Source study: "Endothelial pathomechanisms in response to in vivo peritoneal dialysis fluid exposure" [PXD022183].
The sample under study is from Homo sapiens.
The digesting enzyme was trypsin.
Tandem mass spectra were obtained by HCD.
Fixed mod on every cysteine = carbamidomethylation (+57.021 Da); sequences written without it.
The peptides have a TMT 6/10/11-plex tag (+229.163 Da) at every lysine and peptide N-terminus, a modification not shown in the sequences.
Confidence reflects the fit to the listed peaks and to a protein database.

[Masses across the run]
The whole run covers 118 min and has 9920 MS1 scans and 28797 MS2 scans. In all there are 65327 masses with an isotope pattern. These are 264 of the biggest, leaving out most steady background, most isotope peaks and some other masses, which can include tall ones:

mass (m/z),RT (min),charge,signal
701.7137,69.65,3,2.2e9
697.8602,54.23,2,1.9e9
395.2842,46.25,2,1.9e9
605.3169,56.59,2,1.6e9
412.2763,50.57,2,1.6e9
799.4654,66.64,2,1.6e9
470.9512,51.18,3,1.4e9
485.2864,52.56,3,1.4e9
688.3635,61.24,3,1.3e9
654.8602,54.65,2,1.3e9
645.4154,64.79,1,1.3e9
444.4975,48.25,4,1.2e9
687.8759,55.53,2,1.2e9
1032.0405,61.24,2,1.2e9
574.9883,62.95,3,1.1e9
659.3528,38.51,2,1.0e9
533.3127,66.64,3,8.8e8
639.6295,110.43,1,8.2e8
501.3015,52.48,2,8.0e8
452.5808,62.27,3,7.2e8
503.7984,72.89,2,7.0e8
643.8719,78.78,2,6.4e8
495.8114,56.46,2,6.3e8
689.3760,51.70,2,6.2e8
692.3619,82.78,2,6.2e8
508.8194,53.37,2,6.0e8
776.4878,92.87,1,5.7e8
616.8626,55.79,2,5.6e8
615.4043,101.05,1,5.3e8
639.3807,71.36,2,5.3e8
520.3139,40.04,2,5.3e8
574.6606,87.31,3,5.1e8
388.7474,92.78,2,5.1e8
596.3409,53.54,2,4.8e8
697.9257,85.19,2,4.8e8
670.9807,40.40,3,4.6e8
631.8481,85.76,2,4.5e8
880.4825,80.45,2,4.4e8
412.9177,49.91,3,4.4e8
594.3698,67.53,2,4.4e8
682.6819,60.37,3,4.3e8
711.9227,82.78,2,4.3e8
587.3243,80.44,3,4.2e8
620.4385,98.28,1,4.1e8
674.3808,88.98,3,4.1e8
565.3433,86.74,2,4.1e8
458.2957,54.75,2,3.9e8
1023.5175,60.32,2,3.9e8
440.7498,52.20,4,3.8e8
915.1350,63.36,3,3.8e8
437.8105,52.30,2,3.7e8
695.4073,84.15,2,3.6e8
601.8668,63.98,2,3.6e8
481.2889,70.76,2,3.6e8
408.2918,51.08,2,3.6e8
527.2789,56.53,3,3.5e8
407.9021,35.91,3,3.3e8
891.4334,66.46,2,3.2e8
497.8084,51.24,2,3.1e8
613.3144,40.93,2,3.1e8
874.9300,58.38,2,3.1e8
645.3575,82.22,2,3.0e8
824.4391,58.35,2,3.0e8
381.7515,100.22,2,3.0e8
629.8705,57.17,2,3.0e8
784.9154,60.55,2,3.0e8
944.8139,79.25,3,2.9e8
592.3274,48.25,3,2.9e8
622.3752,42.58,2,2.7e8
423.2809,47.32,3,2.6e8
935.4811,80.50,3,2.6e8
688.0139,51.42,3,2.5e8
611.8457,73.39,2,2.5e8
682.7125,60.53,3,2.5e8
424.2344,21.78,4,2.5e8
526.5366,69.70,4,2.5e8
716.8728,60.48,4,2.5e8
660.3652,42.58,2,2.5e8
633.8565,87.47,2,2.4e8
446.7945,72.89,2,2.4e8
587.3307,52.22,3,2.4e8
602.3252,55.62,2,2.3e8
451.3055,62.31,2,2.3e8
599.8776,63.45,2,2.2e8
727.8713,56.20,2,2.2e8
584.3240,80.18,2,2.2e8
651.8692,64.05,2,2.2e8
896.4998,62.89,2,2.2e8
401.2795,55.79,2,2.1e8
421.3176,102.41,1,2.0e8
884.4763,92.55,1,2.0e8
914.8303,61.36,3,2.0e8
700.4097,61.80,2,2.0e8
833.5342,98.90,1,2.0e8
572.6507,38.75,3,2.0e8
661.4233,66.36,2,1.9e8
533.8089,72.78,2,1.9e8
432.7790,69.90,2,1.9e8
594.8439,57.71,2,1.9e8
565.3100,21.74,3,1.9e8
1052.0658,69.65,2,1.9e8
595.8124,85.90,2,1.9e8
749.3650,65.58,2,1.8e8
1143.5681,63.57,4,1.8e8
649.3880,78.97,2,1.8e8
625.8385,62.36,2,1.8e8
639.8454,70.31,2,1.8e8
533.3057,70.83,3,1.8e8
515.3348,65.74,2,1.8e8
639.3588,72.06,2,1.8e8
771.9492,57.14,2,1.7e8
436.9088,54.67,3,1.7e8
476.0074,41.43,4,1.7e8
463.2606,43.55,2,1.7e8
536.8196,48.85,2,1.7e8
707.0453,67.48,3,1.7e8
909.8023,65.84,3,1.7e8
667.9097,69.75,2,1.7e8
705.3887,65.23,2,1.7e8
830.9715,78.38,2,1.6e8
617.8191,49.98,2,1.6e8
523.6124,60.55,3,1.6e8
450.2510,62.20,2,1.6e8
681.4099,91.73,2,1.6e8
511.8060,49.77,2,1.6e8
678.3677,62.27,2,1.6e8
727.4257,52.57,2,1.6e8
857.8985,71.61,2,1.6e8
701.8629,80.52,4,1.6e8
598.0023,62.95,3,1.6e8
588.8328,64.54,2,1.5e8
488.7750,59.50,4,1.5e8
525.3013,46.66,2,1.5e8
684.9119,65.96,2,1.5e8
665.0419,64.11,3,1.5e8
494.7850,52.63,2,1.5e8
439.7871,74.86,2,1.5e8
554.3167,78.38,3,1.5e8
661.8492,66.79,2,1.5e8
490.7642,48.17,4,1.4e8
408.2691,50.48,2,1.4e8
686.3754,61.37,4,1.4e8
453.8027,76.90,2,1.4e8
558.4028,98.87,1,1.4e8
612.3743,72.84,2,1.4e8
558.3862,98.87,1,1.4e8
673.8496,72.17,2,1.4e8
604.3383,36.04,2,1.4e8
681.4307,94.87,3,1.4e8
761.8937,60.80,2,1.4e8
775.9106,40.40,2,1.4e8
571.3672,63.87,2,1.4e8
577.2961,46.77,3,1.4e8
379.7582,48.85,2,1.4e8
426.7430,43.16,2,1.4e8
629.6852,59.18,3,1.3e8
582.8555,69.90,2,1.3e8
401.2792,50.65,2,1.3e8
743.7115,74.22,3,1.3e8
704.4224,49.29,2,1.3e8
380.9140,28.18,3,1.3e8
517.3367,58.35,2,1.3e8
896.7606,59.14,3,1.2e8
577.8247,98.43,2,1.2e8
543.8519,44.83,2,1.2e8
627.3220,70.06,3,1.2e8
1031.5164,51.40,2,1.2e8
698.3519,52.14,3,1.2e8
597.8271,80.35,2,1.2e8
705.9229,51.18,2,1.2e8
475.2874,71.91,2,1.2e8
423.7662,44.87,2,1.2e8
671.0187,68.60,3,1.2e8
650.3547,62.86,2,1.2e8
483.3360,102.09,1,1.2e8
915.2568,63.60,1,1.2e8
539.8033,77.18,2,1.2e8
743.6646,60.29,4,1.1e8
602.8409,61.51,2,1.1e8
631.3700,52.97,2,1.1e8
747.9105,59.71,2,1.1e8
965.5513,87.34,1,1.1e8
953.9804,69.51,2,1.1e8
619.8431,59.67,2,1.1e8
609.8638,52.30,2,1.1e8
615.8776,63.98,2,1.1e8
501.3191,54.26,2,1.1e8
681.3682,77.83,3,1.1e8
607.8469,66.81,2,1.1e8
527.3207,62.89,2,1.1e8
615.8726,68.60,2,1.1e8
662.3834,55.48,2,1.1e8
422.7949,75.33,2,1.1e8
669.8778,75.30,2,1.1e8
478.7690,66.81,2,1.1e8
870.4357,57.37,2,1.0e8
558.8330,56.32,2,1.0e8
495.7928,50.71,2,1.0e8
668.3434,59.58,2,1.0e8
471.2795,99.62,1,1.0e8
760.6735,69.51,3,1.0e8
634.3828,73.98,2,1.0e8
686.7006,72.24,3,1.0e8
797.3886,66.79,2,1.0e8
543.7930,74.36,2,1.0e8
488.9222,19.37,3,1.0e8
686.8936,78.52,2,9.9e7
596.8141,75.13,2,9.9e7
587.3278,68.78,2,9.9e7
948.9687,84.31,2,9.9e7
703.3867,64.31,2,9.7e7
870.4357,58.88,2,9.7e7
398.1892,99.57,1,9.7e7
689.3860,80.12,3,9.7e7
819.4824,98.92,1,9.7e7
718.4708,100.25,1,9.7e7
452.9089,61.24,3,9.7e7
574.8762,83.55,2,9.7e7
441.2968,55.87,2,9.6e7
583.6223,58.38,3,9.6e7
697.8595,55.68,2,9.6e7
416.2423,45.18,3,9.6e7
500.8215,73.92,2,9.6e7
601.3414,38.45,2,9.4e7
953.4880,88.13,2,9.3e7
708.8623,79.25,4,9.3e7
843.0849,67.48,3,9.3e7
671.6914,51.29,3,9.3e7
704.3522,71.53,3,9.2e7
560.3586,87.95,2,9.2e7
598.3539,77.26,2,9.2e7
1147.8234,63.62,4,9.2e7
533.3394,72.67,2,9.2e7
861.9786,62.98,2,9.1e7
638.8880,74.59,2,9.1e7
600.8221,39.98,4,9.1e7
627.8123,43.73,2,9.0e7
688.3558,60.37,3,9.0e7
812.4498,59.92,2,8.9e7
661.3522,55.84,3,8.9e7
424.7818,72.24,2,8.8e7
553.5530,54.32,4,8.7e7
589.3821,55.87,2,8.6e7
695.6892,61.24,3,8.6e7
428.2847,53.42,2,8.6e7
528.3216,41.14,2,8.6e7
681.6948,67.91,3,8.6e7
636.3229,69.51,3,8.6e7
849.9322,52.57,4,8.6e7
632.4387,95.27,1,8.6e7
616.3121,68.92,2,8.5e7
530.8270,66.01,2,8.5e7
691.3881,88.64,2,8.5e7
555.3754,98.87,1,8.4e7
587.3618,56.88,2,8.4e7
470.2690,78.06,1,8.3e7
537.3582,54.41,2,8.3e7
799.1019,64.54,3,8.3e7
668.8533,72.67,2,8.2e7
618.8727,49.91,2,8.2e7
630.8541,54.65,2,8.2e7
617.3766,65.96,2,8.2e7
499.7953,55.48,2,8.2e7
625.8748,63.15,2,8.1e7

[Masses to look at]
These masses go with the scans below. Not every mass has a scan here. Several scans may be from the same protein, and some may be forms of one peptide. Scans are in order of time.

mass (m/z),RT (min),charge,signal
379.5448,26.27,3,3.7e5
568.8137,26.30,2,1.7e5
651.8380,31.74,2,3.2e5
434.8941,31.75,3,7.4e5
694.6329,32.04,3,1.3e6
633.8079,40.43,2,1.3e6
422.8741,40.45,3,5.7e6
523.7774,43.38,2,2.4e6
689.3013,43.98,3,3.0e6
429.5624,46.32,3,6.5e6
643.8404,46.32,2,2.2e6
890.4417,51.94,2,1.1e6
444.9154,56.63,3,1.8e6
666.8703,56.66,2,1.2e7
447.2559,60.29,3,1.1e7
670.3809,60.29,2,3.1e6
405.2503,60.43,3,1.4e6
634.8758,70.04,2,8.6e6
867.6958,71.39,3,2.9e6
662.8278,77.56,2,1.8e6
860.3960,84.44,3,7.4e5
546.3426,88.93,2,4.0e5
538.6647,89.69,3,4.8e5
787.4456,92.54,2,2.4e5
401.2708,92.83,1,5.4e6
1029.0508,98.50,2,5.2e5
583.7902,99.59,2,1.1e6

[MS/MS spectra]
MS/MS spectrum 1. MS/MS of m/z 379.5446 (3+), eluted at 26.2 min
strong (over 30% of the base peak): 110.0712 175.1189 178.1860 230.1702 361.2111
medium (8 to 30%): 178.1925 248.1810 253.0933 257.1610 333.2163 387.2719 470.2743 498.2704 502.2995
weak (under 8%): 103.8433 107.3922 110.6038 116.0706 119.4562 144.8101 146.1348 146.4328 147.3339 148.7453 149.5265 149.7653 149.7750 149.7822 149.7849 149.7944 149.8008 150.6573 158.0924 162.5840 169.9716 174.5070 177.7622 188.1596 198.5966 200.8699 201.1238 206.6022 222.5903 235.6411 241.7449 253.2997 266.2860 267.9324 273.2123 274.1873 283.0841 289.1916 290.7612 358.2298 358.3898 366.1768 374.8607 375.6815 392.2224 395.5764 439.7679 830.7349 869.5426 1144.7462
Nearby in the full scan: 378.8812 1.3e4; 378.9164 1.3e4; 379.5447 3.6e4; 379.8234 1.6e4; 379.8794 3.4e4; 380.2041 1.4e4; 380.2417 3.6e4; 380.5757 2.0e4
Proposed peptides: {"MHHDIVR": "99%"}
Protein: Neurogenic locus notch homolog protein 2 (NOTCH2, Q04721) (or a close relative)
Marked peaks: 110.0712 (imm. H), 158.0924 (y1-NH3), 175.1189 (y1), 230.1702 (whole tag), 253.0933 (int. HD), 257.1610 (y2-NH3), 274.1873 (y2), 333.2163 (a1), 361.2111 (b1), 366.1768 (int. HDI), 375.6815 (b4^2), 387.2719 (y3), 470.2743 (a2), 498.2704 (b2), 502.2995 (y4)

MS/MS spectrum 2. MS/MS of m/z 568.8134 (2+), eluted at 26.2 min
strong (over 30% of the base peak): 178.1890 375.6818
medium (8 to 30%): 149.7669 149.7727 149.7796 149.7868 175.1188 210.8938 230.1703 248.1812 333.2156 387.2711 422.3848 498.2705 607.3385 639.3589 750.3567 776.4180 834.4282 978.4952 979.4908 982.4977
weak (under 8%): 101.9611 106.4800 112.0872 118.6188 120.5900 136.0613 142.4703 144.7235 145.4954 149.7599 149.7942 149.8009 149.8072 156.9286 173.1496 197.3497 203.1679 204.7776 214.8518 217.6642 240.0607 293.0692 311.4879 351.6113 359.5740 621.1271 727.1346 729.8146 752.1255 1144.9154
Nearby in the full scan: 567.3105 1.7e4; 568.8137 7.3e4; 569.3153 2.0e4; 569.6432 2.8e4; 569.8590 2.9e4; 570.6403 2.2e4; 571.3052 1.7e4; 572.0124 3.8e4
Same neutral mass as scan 1, at another charge and at about the same time. Recurring here: that scan's b2, b4^2, y1 and y3.
Proposed peptides: {"MHHDIVR": "80%"}
Protein: Neurogenic locus notch homolog protein 2 (NOTCH2, Q04721) (or a close relative), if the peptide is right
Marked peaks: 112.0872 (imm. R-NH3), 175.1188 (y1), 230.1703 (whole tag), 333.2156 (a1), 375.6818 (b4^2), 387.2711 (y3), 498.2705 (b2), 607.3385 (a3), 639.3589 (y5), 750.3567 (b4), 776.4180 (y6)

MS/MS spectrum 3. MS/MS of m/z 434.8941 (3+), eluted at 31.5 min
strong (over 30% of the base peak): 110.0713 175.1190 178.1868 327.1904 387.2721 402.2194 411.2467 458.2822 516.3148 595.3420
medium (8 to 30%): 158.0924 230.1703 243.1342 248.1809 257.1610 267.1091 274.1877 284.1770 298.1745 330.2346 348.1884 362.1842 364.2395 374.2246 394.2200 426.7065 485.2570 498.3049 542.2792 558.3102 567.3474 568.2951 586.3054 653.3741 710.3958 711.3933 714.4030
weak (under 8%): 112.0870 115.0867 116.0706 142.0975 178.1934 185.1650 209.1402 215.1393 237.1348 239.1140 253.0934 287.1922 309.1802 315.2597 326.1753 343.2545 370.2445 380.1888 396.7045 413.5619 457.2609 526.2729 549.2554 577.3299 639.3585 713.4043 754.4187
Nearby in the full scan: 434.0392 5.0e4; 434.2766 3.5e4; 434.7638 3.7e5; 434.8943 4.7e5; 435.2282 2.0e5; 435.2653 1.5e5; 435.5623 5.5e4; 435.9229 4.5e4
Proposed peptides: {"GDM(+15.99)THELVR": "99%"}
Protein: Tensin-1 (TNS1, Q9HBL0)
Marked peaks: 110.0713 (imm. H), 112.0870 (imm. R-NH3), 158.0924 (y1-NH3), 175.1190 (y1), 215.1393 (int. EL-CO), 230.1703 (whole tag), 239.1140 (int. TH), 243.1342 (int. EL), 257.1610 (y2-NH3), 267.1091 (int. HE), 274.1877 (y2), 287.1922 (b1), 327.1904 (y5^2), 370.2445 (y3-NH3), 374.2246 (a2), 387.2721 (y3), 402.2194 (b2), 413.5619 (p-CH4SO^3), 485.2570 (b3-CH4SO), 498.3049 (y4-H2O), 516.3148 (y4), 549.2554 (b3), 586.3054 (b4-CH4SO), 653.3741 (y5), 754.4187 (y6)

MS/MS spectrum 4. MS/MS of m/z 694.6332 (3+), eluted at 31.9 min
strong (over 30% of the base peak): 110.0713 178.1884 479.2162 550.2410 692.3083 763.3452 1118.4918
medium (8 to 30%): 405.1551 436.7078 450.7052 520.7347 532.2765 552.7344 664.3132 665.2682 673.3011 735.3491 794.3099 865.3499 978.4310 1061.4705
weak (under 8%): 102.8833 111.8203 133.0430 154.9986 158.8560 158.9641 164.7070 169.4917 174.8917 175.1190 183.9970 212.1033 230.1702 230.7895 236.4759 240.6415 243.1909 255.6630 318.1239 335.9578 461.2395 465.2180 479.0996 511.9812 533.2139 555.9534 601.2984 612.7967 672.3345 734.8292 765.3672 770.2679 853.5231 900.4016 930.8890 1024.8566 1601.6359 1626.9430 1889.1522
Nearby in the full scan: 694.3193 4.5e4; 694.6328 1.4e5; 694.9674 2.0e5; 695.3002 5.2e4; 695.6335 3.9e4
Proposed peptides: {"ACACAHGM(+15.99)LAEDGASCR": "99%"}
Protein: Prolow-density lipoprotein receptor-related protein 1 (LRP1, Q07954)
Marked peaks: 110.0713 (imm. H), 133.0430 (imm. C(cam)), 175.1190 (y1), 230.1702 (whole tag), 318.1239 (y2-NH3), 405.1551 (y3-NH3), 450.7052 (b6^2), 461.2395 (b2), 479.2162 (b7^2), 532.2765 (b3), 533.2139 (y5-NH3), 550.2410 (y5), 552.7344 (b8^2), 664.3132 (a4), 665.2682 (y6), 673.3011 (p-CH4SO^3), 692.3083 (b4), 735.3491 (a5), 763.3452 (b5), 794.3099 (y7), 865.3499 (y8), 900.4016 (b6), 978.4310 (y9), 1061.4705 (y10-CH4SO), 1118.4918 (y11-CH4SO)

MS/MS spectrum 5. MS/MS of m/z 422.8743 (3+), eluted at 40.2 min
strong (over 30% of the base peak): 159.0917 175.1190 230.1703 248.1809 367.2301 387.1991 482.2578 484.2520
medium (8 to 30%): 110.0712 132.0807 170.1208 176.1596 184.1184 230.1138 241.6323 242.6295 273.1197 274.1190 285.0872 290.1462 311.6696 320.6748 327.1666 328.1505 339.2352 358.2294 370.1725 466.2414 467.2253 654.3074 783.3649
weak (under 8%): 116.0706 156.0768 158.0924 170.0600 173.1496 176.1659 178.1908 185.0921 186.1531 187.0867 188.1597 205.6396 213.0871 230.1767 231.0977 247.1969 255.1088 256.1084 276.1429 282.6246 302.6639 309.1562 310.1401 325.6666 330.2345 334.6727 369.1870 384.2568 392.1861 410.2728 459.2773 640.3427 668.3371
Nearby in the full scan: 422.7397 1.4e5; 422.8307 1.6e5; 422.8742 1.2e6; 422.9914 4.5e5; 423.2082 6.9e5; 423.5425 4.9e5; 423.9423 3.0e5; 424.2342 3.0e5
Proposed peptides: {"HDWDPPDR": "99%"}
Protein: Sorbin and SH3 domain-containing protein 2 (SORBS2, O94875)
Marked peaks: 110.0712 (imm. H), 158.0924 (y1-NH3), 159.0917 (imm. W), 175.1190 (y1), 184.1184 (b1^2), 185.0921 (int. DP-CO), 213.0871 (int. DP), 230.1703 (whole tag), 241.6323 (b2^2), 242.6295 (y4^2), 273.1197 (y2-NH3), 290.1462 (y2), 310.1401 (int. DPP), 325.6666 (b3-H2O^2), 334.6727 (b3^2), 339.2352 (a1), 367.2301 (b1), 369.1870 (y3-H2O), 370.1725 (y3-NH3), 387.1991 (y3), 392.1861 (b4^2), 466.2414 (y4-H2O), 467.2253 (y4-NH3), 482.2578 (b2), 484.2520 (y4), 640.3427 (a3), 668.3371 (b3), 783.3649 (b4)

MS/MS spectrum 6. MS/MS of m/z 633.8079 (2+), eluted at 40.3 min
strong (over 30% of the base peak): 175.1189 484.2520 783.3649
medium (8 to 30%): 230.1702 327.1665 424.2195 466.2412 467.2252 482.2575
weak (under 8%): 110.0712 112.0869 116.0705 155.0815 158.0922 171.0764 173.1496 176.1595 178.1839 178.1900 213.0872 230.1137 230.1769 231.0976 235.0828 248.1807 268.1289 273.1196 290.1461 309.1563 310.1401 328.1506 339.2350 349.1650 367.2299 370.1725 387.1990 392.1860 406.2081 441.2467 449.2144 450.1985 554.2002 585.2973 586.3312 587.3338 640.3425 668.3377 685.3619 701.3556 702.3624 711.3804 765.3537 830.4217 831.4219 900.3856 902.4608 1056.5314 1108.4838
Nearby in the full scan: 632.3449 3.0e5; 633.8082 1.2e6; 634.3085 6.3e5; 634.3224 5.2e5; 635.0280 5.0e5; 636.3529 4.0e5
The same neutral mass as scan 5, at another charge and at about the same time. Shared peaks include scan 5's b2, b3, b4, b4^2, y1, y2, y3 and y4.
Proposed peptides: {"HDWDPPDR": "99%"}
Protein: Sorbin and SH3 domain-containing protein 2 (SORBS2, O94875)
Marked peaks: 110.0712 (imm. H), 112.0869 (imm. R-NH3), 158.0922 (y1-NH3), 175.1189 (y1), 213.0872 (int. DP), 230.1702 (whole tag), 273.1196 (y2-NH3), 290.1461 (y2), 310.1401 (int. DPP), 339.2350 (a1), 367.2299 (b1), 370.1725 (y3-NH3), 387.1990 (y3), 392.1860 (b4^2), 466.2412 (y4-H2O), 467.2252 (y4-NH3), 482.2575 (b2), 484.2520 (y4), 640.3425 (a3), 668.3377 (b3), 765.3537 (b4-H2O), 783.3649 (b4), 900.3856 (y7)

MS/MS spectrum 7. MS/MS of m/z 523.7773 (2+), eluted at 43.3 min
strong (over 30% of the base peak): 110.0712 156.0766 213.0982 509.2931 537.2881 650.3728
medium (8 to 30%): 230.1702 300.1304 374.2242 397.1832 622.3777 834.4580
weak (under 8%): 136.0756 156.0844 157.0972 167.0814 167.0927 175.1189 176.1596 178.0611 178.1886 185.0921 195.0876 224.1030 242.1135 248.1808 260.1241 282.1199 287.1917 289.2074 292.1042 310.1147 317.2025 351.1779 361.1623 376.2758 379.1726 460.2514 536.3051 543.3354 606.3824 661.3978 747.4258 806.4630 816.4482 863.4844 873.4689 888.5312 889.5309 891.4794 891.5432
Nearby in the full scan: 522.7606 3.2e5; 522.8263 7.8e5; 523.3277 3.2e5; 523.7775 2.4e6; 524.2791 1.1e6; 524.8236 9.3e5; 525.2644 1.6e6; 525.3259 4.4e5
Proposed peptides: {"SGYIPSGH": "99%"}
Protein: Tensin-1 (TNS1, Q9HBL0)
Marked peaks: 110.0712 (imm. H), 136.0756 (imm. Y), 156.0766 (y1), 157.0972 (int. PS-CO), 167.0814 (int. PS-H2O), 185.0921 (int. PS), 195.0876 (y2-H2O), 213.0982 (y2), 224.1030 (int. PSG-H2O), 230.1702 (whole tag), 242.1135 (int. PSG), 282.1199 (y3-H2O), 289.2074 (a1), 300.1304 (y3), 317.2025 (b1), 374.2242 (b2), 379.1726 (y4-H2O), 397.1832 (y4), 509.2931 (a3), 537.2881 (b3), 622.3777 (a4), 650.3728 (b4), 747.4258 (b5), 806.4630 (a6), 816.4482 (b6-H2O), 834.4580 (b6), 863.4844 (a7), 873.4689 (b7-H2O), 891.4794 (b7)

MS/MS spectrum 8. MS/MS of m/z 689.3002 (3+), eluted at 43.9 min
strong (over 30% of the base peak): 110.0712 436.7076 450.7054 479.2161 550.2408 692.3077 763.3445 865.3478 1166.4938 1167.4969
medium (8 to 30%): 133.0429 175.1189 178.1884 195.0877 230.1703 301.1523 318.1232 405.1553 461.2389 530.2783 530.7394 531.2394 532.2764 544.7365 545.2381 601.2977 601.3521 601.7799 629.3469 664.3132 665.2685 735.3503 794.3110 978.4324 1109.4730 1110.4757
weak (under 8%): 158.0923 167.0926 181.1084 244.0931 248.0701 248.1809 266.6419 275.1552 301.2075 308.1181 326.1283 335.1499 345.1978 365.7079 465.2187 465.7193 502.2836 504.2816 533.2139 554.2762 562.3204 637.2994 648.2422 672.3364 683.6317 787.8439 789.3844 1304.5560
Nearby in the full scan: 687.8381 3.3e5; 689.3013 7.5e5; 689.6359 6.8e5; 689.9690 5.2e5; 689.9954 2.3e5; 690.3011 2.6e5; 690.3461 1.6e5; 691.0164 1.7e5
Compared with scan 4, this peptide measures about 16.00 Da lighter. The peaks in common include scan 4's b6^2, b7^2, y1, y5, y6, y7, y8 and y9. Shifted by that mass, divided by the ion's charge: scan 4's b8^2 to 544.7365.
Proposed peptides: {"ACACAHGMLAEDGASCR": "99%"}
Protein: Prolow-density lipoprotein receptor-related protein 1 (LRP1, Q07954)
Marked peaks: 110.0712 (imm. H), 133.0429 (imm. C(cam)), 158.0923 (y1-NH3), 167.0926 (int. HG-CO), 175.1189 (y1), 195.0877 (int. HG), 230.1703 (whole tag), 244.0931 (int. DGA), 248.0701 (int. SC), 301.2075 (b1), 318.1232 (y2-NH3), 326.1283 (int. HGM), 335.1499 (y2), 405.1553 (y3-NH3), 450.7054 (b6^2), 461.2389 (b2), 479.2161 (b7^2), 504.2816 (a3), 532.2764 (b3), 533.2139 (y5-NH3), 544.7365 (b8^2), 550.2408 (y5), 648.2422 (y6-NH3), 664.3132 (a4), 665.2685 (y6), 683.6317 (p-NH3^3), 692.3077 (b4), 735.3503 (a5), 763.3445 (b5), 794.3110 (y7), 865.3478 (y8), 978.4324 (y9), 1109.4730 (y10), 1166.4938 (y11), 1167.4969 (y11 isotope)

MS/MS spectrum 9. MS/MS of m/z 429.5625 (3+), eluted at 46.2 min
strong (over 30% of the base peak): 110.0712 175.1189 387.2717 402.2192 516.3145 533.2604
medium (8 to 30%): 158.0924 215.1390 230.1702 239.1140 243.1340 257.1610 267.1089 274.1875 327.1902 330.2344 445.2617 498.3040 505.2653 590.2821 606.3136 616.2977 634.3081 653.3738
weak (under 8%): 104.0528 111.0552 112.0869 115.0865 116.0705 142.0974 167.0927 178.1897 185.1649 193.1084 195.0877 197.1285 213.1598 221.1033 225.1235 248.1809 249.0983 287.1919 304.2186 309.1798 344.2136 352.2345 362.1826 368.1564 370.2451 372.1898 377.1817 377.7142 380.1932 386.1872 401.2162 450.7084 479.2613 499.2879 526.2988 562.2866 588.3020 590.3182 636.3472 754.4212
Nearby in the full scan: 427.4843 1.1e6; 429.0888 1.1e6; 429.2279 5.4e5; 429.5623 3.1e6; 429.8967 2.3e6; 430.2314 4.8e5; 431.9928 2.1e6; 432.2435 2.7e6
Against scan 3, this peptide measures about 15.99 Da lighter. The peaks in common include that scan's b2, y1, y2, y3, y4, y5, y5^2 and y6. Moved by the same mass: scan 3's b3 to 533.2604.
Proposed peptides: {"GDMTHELVR": "99%"}
Protein: Tensin-1 (TNS1, Q9HBL0)
Marked peaks: 104.0528 (imm. M), 110.0712 (imm. H), 112.0869 (imm. R-NH3), 158.0924 (y1-NH3), 175.1189 (y1), 185.1649 (int. LV-CO), 213.1598 (int. LV), 215.1390 (int. EL-CO), 221.1033 (int. TH-H2O), 225.1235 (int. EL-H2O), 230.1702 (whole tag), 239.1140 (int. TH), 243.1340 (int. EL), 249.0983 (int. HE-H2O), 257.1610 (y2-NH3), 267.1089 (int. HE), 274.1875 (y2), 287.1919 (b1), 327.1902 (y5^2), 362.1826 (int. HEL-H2O), 368.1564 (int. THE), 370.2451 (y3-NH3), 377.1817 (b5-H2O^2), 377.7142 (y6^2), 380.1932 (int. HEL), 386.1872 (b5^2), 387.2717 (y3), 402.2192 (b2), 450.7084 (b6^2), 479.2613 (int. HELV), 498.3040 (y4-H2O), 499.2879 (y4-NH3), 505.2653 (a3), 516.3145 (y4), 533.2604 (b3), 606.3136 (a4), 616.2977 (b4-H2O), 634.3081 (b4), 636.3472 (y5-NH3), 653.3738 (y5), 754.4212 (y6)

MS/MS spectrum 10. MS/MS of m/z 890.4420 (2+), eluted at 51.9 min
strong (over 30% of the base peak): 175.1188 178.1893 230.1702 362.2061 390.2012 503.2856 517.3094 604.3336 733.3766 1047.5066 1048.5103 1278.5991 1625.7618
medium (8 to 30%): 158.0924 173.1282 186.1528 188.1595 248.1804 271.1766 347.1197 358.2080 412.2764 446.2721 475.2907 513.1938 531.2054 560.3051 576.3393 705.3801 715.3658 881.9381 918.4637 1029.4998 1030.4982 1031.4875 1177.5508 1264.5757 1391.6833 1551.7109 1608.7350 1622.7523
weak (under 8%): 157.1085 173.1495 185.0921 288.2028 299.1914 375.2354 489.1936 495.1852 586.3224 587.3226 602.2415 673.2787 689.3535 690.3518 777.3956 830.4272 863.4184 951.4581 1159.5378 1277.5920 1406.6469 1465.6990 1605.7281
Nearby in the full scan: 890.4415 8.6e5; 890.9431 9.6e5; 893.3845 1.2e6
Proposed peptides: {"CLTEPSSGSDAASIR": "99%"}
Protein: Very long-chain specific acyl-CoA dehydrogenase, mitochondrial (ACADVL, P49748)
Marked peaks: 157.1085 (y1-H2O), 158.0924 (y1-NH3), 175.1188 (y1), 185.0921 (int. PS), 230.1702 (whole tag), 271.1766 (y2-NH3), 288.2028 (y2), 347.1197 (int. SGSD), 358.2080 (y3-NH3), 362.2061 (a1), 375.2354 (y3), 390.2012 (b1), 446.2721 (y4), 475.2907 (a2), 503.2856 (b2), 517.3094 (y5), 531.2054 (int. PSSGSD), 576.3393 (a3), 586.3224 (b3-H2O), 604.3336 (b3), 705.3801 (a4), 715.3658 (b4-H2O), 733.3766 (b4), 830.4272 (b5), 863.4184 (y9), 1029.4998 (y11-H2O), 1047.5066 (y11), 1277.5920 (y13)

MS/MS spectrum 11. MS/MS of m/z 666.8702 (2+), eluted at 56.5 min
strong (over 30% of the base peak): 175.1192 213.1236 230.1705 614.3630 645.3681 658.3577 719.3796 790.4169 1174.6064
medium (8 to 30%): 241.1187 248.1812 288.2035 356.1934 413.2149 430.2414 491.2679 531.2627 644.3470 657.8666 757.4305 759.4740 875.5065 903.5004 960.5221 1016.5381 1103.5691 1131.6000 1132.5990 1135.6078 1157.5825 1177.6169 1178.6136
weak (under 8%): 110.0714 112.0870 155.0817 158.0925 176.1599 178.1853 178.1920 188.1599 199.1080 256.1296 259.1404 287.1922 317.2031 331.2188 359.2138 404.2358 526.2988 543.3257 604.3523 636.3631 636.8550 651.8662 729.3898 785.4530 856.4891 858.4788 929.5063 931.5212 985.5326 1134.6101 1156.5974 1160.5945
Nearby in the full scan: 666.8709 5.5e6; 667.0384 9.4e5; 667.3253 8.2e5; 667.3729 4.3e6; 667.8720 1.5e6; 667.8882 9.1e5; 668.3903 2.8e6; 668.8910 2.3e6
Proposed peptides: {"SSSLDALGPTR": "99%"}
Protein: Uncharacterized protein C1orf198 (C1orf198, Q9H425)
Marked peaks: 112.0870 (imm. R-NH3), 155.0817 (int. GP), 158.0925 (y1-NH3), 175.1192 (y1), 199.1080 (int. PT), 230.1705 (whole tag), 256.1296 (int. GPT), 259.1404 (y2-NH3), 317.2031 (b1), 356.1934 (y3-NH3), 404.2358 (b2), 413.2149 (y4-NH3), 430.2414 (y4), 491.2679 (b3), 526.2988 (y5-NH3), 543.3257 (y5), 604.3523 (b4), 614.3630 (y6), 657.8666 (p-H2O^2), 658.3577 (p-NH3^2), 719.3796 (b5), 729.3898 (y7), 790.4169 (b6), 875.5065 (a7), 903.5004 (b7), 929.5063 (y9), 960.5221 (b8), 1016.5381 (y10)

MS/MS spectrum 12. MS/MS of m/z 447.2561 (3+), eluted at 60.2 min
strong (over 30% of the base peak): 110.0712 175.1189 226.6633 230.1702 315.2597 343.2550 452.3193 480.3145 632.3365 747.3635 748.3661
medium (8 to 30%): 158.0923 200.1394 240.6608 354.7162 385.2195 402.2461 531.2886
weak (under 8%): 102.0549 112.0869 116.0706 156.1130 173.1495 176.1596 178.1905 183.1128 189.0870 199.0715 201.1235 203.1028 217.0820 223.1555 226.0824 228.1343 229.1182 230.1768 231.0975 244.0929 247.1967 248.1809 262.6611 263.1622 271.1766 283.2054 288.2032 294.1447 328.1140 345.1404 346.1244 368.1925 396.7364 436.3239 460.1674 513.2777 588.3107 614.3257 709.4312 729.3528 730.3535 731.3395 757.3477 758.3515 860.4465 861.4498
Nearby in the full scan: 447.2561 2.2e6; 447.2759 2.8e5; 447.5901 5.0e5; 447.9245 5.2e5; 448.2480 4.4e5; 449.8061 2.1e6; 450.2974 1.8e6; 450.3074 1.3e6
Proposed peptides: {"LHIDTENLR": "99%"}
Protein: Sarcolemmal membrane-associated protein (SLMAP, Q14BN4)
Marked peaks: 102.0549 (imm. E), 110.0712 (imm. H), 112.0869 (imm. R-NH3), 158.0923 (y1-NH3), 175.1189 (y1), 189.0870 (int. DT-CO), 199.0715 (int. DT-H2O), 200.1394 (int. NL-CO), 201.1235 (int. ID-CO), 203.1028 (int. TE-CO), 217.0820 (int. DT), 226.0824 (int. EN-H2O), 228.1343 (int. NL), 229.1182 (int. ID), 230.1702 (whole tag), 231.0975 (int. TE), 240.6608 (b2^2), 244.0929 (int. EN), 271.1766 (y2-NH3), 288.2032 (y2), 315.2597 (a1), 328.1140 (int. DTE-H2O), 343.2550 (b1), 345.1404 (int. TEN), 346.1244 (int. DTE), 354.7162 (b4^2), 385.2195 (y3-NH3), 402.2461 (y3), 452.3193 (a2), 460.1674 (int. DTEN), 480.3145 (b2), 513.2777 (y4-H2O), 531.2886 (y4), 614.3257 (y5-H2O), 632.3365 (y5), 729.3528 (y6-H2O), 747.3635 (y6), 860.4465 (y7)

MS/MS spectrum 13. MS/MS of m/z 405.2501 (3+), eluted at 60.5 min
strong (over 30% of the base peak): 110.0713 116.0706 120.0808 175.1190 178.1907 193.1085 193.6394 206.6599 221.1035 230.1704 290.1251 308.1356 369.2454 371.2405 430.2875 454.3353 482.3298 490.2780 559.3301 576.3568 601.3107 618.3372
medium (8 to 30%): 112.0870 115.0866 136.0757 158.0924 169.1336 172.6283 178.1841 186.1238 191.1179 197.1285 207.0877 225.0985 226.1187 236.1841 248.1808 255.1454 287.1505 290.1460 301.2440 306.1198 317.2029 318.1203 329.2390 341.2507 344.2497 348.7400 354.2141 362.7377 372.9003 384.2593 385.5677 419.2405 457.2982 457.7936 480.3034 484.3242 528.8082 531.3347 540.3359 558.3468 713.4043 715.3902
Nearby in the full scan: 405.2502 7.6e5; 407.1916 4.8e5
Proposed peptides: {"RLPQAFRP": "99%"}
Protein: Intercellular adhesion molecule 2 (ICAM2, P13598)
Marked peaks: 112.0870 (imm. R-NH3), 116.0706 (y1), 120.0808 (imm. F), 193.6394 (b1^2), 230.1704 (whole tag), 255.1454 (y2-NH3), 362.7377 (b4^2), 419.2405 (y3), 482.3298 (b2-NH3), 490.2780 (y4), 601.3107 (y5-NH3), 618.3372 (y5), 715.3902 (y6)

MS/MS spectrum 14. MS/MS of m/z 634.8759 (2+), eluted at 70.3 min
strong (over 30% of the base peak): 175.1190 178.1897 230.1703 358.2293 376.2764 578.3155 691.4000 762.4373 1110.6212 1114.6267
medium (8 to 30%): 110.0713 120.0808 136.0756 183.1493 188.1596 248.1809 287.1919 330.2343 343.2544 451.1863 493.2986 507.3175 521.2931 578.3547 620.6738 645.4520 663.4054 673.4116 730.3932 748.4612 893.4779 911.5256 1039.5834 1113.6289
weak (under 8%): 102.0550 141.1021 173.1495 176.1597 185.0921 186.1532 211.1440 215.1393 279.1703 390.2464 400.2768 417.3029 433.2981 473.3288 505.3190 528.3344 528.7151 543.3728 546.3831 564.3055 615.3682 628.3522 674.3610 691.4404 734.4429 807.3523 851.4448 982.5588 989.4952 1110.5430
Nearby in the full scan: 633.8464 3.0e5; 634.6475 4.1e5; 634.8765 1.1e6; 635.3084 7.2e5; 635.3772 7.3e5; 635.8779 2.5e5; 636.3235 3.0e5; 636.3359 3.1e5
Proposed peptides: {"GAYGLAMK": "99%"}
Protein: Tensin-1 (TNS1, Q9HBL0) (or a close relative)
Marked peaks: 136.0756 (imm. Y), 230.1703 (whole tag), 287.1919 (b1), 330.2343 (a2), 358.2293 (b2), 376.2764 (y1), 493.2986 (a3), 507.3175 (y2), 521.2931 (b3), 578.3155 (b4), 578.3547 (y3), 663.4054 (a5), 691.4000 (b5), 691.4404 (y4), 734.4429 (a6), 748.4612 (y5), 762.4373 (b6), 893.4779 (b7), 911.5256 (y6), 982.5588 (y7)

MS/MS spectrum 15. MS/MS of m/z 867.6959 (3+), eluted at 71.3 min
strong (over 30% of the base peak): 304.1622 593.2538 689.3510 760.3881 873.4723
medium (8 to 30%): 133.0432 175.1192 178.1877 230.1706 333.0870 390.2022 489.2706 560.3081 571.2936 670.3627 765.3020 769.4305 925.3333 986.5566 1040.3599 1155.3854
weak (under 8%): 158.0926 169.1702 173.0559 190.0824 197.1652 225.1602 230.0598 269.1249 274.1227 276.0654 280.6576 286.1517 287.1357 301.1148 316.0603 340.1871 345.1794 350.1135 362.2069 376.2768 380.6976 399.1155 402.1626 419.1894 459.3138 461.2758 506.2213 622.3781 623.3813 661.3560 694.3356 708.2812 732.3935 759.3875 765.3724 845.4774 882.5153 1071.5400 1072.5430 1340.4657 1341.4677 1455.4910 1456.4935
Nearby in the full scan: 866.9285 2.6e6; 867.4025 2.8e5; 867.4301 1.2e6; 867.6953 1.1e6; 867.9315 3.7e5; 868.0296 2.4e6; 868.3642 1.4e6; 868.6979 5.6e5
Proposed peptides: {"CVAEALLCN(+0.98)GQDDCGDSSDER": "98%"}
Protein: Prolow-density lipoprotein receptor-related protein 1 (LRP1, Q07954)
Marked peaks: 133.0432 (imm. C(cam)), 158.0926 (y1-NH3), 173.0559 (int. N(+0.98)G), 175.1192 (y1), 230.1706 (whole tag), 274.1227 (int. LC), 276.0654 (int. CN(+0.98)), 286.1517 (y2-H2O), 287.1357 (y2-NH3), 301.1148 (int. N(+0.98)GQ), 304.1622 (y2), 333.0870 (int. CN(+0.98)G), 362.2069 (a1), 390.2022 (b1), 402.1626 (y3-NH3), 419.1894 (y3), 461.2758 (a2), 489.2706 (b2), 506.2213 (y4), 560.3081 (b3), 593.2538 (y5), 661.3560 (a4), 689.3510 (b4), 708.2812 (y6), 732.3935 (a5), 760.3881 (b5), 765.3020 (y7), 845.4774 (a6), 873.4723 (b6), 925.3333 (y8), 986.5566 (b7), 1040.3599 (y9), 1155.3854 (y10), 1340.4657 (y12), 1341.4677 (y12 isotope), 1455.4910 (y13), 1456.4935 (y13 isotope)

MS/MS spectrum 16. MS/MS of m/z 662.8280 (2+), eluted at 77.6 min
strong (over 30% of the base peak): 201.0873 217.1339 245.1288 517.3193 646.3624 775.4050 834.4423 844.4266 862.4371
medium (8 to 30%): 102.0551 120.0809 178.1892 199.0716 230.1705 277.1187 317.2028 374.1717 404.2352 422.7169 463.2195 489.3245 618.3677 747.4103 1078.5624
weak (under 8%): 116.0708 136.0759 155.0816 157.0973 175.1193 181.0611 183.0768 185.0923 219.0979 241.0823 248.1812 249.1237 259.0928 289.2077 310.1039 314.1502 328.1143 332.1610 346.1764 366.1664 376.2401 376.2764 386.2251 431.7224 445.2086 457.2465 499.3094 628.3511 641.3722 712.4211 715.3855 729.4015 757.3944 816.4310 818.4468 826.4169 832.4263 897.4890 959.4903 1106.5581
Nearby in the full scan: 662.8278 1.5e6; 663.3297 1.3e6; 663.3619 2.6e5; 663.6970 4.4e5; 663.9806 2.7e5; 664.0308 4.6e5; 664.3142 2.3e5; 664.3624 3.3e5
Proposed peptides: {"SSLEESPFEA": "99%"}
Protein: Magnesium-dependent phosphatase 1 (MDP1, Q86V88)
Marked peaks: 102.0551 (imm. E), 120.0809 (imm. F), 157.0973 (int. SP-CO), 185.0923 (int. SP), 201.0873 (y2-H2O), 217.1339 (int. PF-CO), 219.0979 (y2), 230.1705 (whole tag), 241.0823 (int. EE-H2O), 245.1288 (int. PF), 249.1237 (int. FE-CO), 259.0928 (int. EE), 277.1187 (int. FE), 289.2077 (a1), 314.1502 (int. SPF-H2O), 317.2028 (b1), 332.1610 (int. SPF), 366.1664 (y3), 374.1717 (int. PFE), 376.2401 (a2), 386.2251 (b2-H2O), 404.2352 (b2), 445.2086 (y4-H2O), 463.2195 (y4), 489.3245 (a3), 499.3094 (b3-H2O), 517.3193 (b3), 618.3677 (a4), 628.3511 (b4-H2O), 646.3624 (b4), 747.4103 (a5), 757.3944 (b5-H2O), 775.4050 (b5), 834.4423 (a6), 844.4266 (b6-H2O), 862.4371 (b6), 959.4903 (b7), 1078.5624 (a8), 1106.5581 (b8)

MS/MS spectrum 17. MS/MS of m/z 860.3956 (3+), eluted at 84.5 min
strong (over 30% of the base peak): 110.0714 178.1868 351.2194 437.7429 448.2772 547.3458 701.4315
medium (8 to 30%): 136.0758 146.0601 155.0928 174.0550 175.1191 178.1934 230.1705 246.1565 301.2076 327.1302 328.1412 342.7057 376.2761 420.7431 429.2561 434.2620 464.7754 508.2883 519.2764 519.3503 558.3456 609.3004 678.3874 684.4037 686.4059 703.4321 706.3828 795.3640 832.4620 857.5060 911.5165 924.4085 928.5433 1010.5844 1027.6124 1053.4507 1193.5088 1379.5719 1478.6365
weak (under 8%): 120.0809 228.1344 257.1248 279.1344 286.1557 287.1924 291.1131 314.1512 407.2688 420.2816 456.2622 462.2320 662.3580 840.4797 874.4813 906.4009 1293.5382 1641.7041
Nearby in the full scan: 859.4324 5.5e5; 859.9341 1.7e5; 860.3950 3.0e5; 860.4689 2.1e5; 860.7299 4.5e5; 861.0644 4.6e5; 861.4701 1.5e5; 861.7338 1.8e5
Proposed peptides: {"AFVHW(+3.99)YVGEGM(+15.99)EEGEFSEAR": "90%"}
Protein: Tubulin alpha-1A chain (TUBA1A, Q71U36) (or a close relative)
Marked peaks: 110.0714 (imm. H), 120.0809 (imm. F), 136.0758 (imm. Y), 175.1191 (y1), 230.1705 (whole tag), 246.1565 (y2), 301.2076 (b1), 328.1412 (int. HW(+3.99)), 342.7057 (b4^2), 420.2816 (a2), 437.7429 (b5^2), 448.2772 (b2), 462.2320 (y4), 519.2764 (b6^2), 519.3503 (a3), 547.3458 (b3), 609.3004 (y5), 684.4037 (b4), 795.3640 (y7), 874.4813 (b5), 906.4009 (y8-H2O), 924.4085 (y8), 1053.4507 (y9), 1193.5088 (y11-CH4SO), 1379.5719 (y13-CH4SO), 1478.6365 (y14-CH4SO), 1641.7041 (y15-CH4SO)

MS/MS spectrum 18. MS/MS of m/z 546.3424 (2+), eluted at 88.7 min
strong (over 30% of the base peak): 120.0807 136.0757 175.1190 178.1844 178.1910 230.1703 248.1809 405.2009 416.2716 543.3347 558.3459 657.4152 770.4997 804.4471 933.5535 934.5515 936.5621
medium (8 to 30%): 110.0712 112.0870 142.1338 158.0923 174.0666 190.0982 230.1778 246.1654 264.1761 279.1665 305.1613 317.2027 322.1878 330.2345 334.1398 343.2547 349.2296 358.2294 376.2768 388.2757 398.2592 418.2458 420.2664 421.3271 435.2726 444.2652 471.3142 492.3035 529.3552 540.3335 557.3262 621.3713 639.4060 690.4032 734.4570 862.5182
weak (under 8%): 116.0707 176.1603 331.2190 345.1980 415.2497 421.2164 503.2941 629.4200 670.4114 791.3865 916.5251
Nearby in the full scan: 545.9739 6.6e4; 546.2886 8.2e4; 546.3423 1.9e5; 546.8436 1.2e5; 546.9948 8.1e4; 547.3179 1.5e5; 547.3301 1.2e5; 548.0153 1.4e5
Proposed peptides: {"QLSVLFR": "99%"}
Protein: Mediator of RNA polymerase II transcription subunit 30 (MED30, Q96HR3)
Marked peaks: 112.0870 (imm. R-NH3), 120.0807 (imm. F), 158.0923 (y1-NH3), 175.1190 (y1), 230.1703 (whole tag), 305.1613 (y2-NH3), 322.1878 (y2), 330.2345 (a1), 358.2294 (b1), 418.2458 (y3-NH3), 435.2726 (y3), 471.3142 (b2), 540.3335 (b3-H2O), 558.3459 (b3), 621.3713 (y5), 629.4200 (a4), 639.4060 (b4-H2O), 657.4152 (b4), 734.4570 (y6), 770.4997 (b5)

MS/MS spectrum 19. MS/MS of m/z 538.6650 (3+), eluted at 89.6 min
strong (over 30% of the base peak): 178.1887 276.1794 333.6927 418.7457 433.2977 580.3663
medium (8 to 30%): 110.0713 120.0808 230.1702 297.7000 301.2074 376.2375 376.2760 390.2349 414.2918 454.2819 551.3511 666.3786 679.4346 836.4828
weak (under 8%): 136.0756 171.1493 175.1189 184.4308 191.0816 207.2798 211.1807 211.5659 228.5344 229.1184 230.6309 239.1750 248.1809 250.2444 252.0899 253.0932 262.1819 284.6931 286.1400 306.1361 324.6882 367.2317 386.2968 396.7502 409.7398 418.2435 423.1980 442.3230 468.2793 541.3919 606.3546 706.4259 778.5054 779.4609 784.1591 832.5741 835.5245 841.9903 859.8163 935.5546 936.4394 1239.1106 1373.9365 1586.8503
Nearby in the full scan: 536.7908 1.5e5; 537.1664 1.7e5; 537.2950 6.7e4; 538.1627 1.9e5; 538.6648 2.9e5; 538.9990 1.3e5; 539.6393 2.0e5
Proposed peptides: {"AIHDLGVVFGK": "99%"}
Protein: Tensin-1 (TNS1, Q9HBL0)
Marked peaks: 110.0713 (imm. H), 120.0808 (imm. F), 229.1184 (int. DL), 230.1702 (whole tag), 253.0932 (int. HD), 276.1794 (b3^2), 286.1400 (int. DLG), 301.2074 (b1), 324.6882 (b4-H2O^2), 333.6927 (b4^2), 376.2760 (y1), 386.2968 (a2), 390.2349 (b5^2), 409.7398 (b6-H2O^2), 414.2918 (b2), 418.7457 (b6^2), 423.1980 (int. HDLG), 433.2977 (y2), 468.2793 (b7^2), 551.3511 (b3), 580.3663 (y3), 666.3786 (b4), 679.4346 (y4), 778.5054 (y5), 779.4609 (b5), 835.5245 (y6), 836.4828 (b6), 935.5546 (b7)

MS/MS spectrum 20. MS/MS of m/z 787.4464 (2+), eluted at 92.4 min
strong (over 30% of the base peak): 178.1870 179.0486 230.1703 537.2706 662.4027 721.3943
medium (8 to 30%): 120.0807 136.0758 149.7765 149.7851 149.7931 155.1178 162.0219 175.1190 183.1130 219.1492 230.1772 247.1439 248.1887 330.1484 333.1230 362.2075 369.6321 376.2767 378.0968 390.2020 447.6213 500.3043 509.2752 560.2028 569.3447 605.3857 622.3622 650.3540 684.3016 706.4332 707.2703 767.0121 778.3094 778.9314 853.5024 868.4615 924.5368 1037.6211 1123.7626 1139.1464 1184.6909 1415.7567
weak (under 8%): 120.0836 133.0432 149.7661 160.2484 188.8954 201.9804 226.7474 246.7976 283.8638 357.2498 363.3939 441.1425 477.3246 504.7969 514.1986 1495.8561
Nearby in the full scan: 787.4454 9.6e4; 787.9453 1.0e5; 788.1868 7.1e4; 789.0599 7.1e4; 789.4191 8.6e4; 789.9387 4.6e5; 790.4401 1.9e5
Proposed peptides: {"CFLAFTQTK": "99%"}
Protein: Tetranectin (CLEC3B, P05452)
Marked peaks: 120.0807 (imm. F), 133.0432 (imm. C(cam)), 230.1703 (whole tag), 362.2075 (a1), 376.2767 (y1), 390.2020 (b1), 477.3246 (y2), 509.2752 (a2), 537.2706 (b2), 605.3857 (y3), 622.3622 (a3), 650.3540 (b3), 706.4332 (y4), 721.3943 (b4), 778.9314 (p-NH3^2), 853.5024 (y5), 868.4615 (b5), 924.5368 (y6), 1037.6211 (y7), 1184.6909 (y8)

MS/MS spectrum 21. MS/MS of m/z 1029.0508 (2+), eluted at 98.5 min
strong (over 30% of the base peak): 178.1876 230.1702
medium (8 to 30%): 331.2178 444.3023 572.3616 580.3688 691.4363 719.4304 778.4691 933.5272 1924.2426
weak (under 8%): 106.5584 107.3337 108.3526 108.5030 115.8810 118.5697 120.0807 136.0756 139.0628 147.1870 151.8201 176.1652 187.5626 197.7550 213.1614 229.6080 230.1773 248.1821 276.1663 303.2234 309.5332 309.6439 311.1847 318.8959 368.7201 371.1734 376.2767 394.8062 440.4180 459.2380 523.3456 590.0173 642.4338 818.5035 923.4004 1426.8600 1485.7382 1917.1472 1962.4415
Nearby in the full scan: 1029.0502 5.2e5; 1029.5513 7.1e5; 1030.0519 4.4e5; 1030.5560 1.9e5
Proposed peptides: {"TIQFVDWCPTGFK": "99%"}
Protein: Tubulin alpha-1A chain (TUBA1A, Q71U36) (or a close relative)
Marked peaks: 120.0807 (imm. F), 230.1702 (whole tag), 303.2234 (a1), 331.2178 (b1), 376.2767 (y1), 444.3023 (b2), 523.3456 (y2), 572.3616 (b3), 580.3688 (y3), 691.4363 (a4), 719.4304 (b4), 778.4691 (y5), 818.5035 (b5), 933.5272 (b6), 1485.7382 (y10)

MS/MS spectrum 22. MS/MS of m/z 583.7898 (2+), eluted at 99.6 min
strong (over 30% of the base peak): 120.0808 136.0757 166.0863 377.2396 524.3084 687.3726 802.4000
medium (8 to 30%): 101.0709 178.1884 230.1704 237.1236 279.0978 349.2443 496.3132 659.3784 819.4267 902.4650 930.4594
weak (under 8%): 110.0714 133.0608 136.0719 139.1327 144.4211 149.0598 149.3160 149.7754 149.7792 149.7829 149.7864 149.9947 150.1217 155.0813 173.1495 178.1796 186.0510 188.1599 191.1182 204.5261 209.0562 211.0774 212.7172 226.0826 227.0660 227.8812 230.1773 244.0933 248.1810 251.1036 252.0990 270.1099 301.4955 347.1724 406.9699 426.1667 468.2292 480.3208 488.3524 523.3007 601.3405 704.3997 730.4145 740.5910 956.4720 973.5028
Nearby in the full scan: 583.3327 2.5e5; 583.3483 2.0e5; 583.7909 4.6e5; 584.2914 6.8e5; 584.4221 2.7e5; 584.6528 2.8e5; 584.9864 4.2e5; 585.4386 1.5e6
Proposed peptides: {"FFYDQAF": "95%"}
Protein: Glycine--tRNA ligase (GARS1, P41250)
Marked peaks: 101.0709 (imm. Q), 120.0808 (imm. F), 136.0757 (imm. Y), 166.0863 (y1), 230.1704 (whole tag), 237.1236 (y2), 244.0933 (int. DQ), 251.1036 (int. YD-CO), 279.0978 (int. YD), 347.1724 (y3-H2O), 349.2443 (a1), 377.2396 (b1), 426.1667 (int. FYD), 496.3132 (a2), 524.3084 (b2), 659.3784 (a3), 687.3726 (b3), 802.4000 (b4), 902.4650 (a5), 930.4594 (b5)

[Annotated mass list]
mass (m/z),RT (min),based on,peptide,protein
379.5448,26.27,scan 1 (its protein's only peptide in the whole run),MHHDIVR,NOTCH2 (or a close relative) (rests on one peptide)
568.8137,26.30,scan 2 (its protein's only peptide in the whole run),MHHDIVR (uncertain),"NOTCH2 (or a close relative), if the peptide is right (rests on one peptide)"
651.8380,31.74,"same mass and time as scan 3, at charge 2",GDM(+15.99)THELVR,TNS1
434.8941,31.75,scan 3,GDM(+15.99)THELVR,TNS1
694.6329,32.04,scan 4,ACACAHGM(+15.99)LAEDGASCR,LRP1
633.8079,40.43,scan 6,HDWDPPDR,SORBS2
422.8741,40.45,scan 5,HDWDPPDR,SORBS2
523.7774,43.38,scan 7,SGYIPSGH,TNS1
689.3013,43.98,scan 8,ACACAHGMLAEDGASCR,LRP1
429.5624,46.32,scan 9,GDMTHELVR,TNS1
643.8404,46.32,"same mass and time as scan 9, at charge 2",GDMTHELVR,TNS1
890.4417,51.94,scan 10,CLTEPSSGSDAASIR,ACADVL
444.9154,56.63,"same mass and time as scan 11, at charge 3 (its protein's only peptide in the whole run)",SSSLDALGPTR,C1orf198 (rests on one peptide)
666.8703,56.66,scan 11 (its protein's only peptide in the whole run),SSSLDALGPTR,C1orf198 (rests on one peptide)
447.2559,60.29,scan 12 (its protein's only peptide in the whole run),LHIDTENLR,SLMAP (rests on one peptide)
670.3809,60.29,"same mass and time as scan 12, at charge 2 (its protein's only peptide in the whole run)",LHIDTENLR,SLMAP (rests on one peptide)
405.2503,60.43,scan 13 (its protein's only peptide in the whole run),RLPQAFRP,ICAM2 (rests on one peptide)
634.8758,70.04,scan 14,GAYGLAMK,TNS1 (or a close relative)
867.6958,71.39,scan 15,CVAEALLCN(+0.98)GQDDCGDSSDER,LRP1
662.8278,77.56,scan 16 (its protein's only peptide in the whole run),SSLEESPFEA,MDP1 (rests on one peptide)
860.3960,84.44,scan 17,AFVHW(+3.99)YVGEGM(+15.99)EEGEFSEAR,TUBA1A (or a close relative)
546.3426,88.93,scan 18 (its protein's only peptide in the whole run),QLSVLFR,MED30 (rests on one peptide)
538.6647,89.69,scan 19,AIHDLGVVFGK,TNS1
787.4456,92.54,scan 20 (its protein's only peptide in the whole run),CFLAFTQTK,CLEC3B (rests on one peptide)
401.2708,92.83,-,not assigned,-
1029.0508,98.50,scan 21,TIQFVDWCPTGFK,TUBA1A (or a close relative)
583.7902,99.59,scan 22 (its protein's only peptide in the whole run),FFYDQAF,GARS1 (rests on one peptide)

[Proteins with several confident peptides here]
- Scans 3, 7, 9, 14 and 19: 4 peptides of Tensin-1 (TNS1, Q9HBL0). These scans cover residues 397-407, 889-896, 1599-1606 and 1621-1629 of its 1839 residues. 1 of the peptides could also come from a close relative.
- Scans 4, 8 and 15: 2 peptides of Prolow-density lipoprotein receptor-related protein 1 (LRP1, Q07954). These scans cover residues 2179-2195 and 2917-2937 of its 4544 residues.
- Scans 17 and 21: 2 peptides of Tubulin alpha-1A chain (TUBA1A, Q71U36). These scans cover residues 340-352 and 403-422 of its 451 residues. Each could also come from a close relative.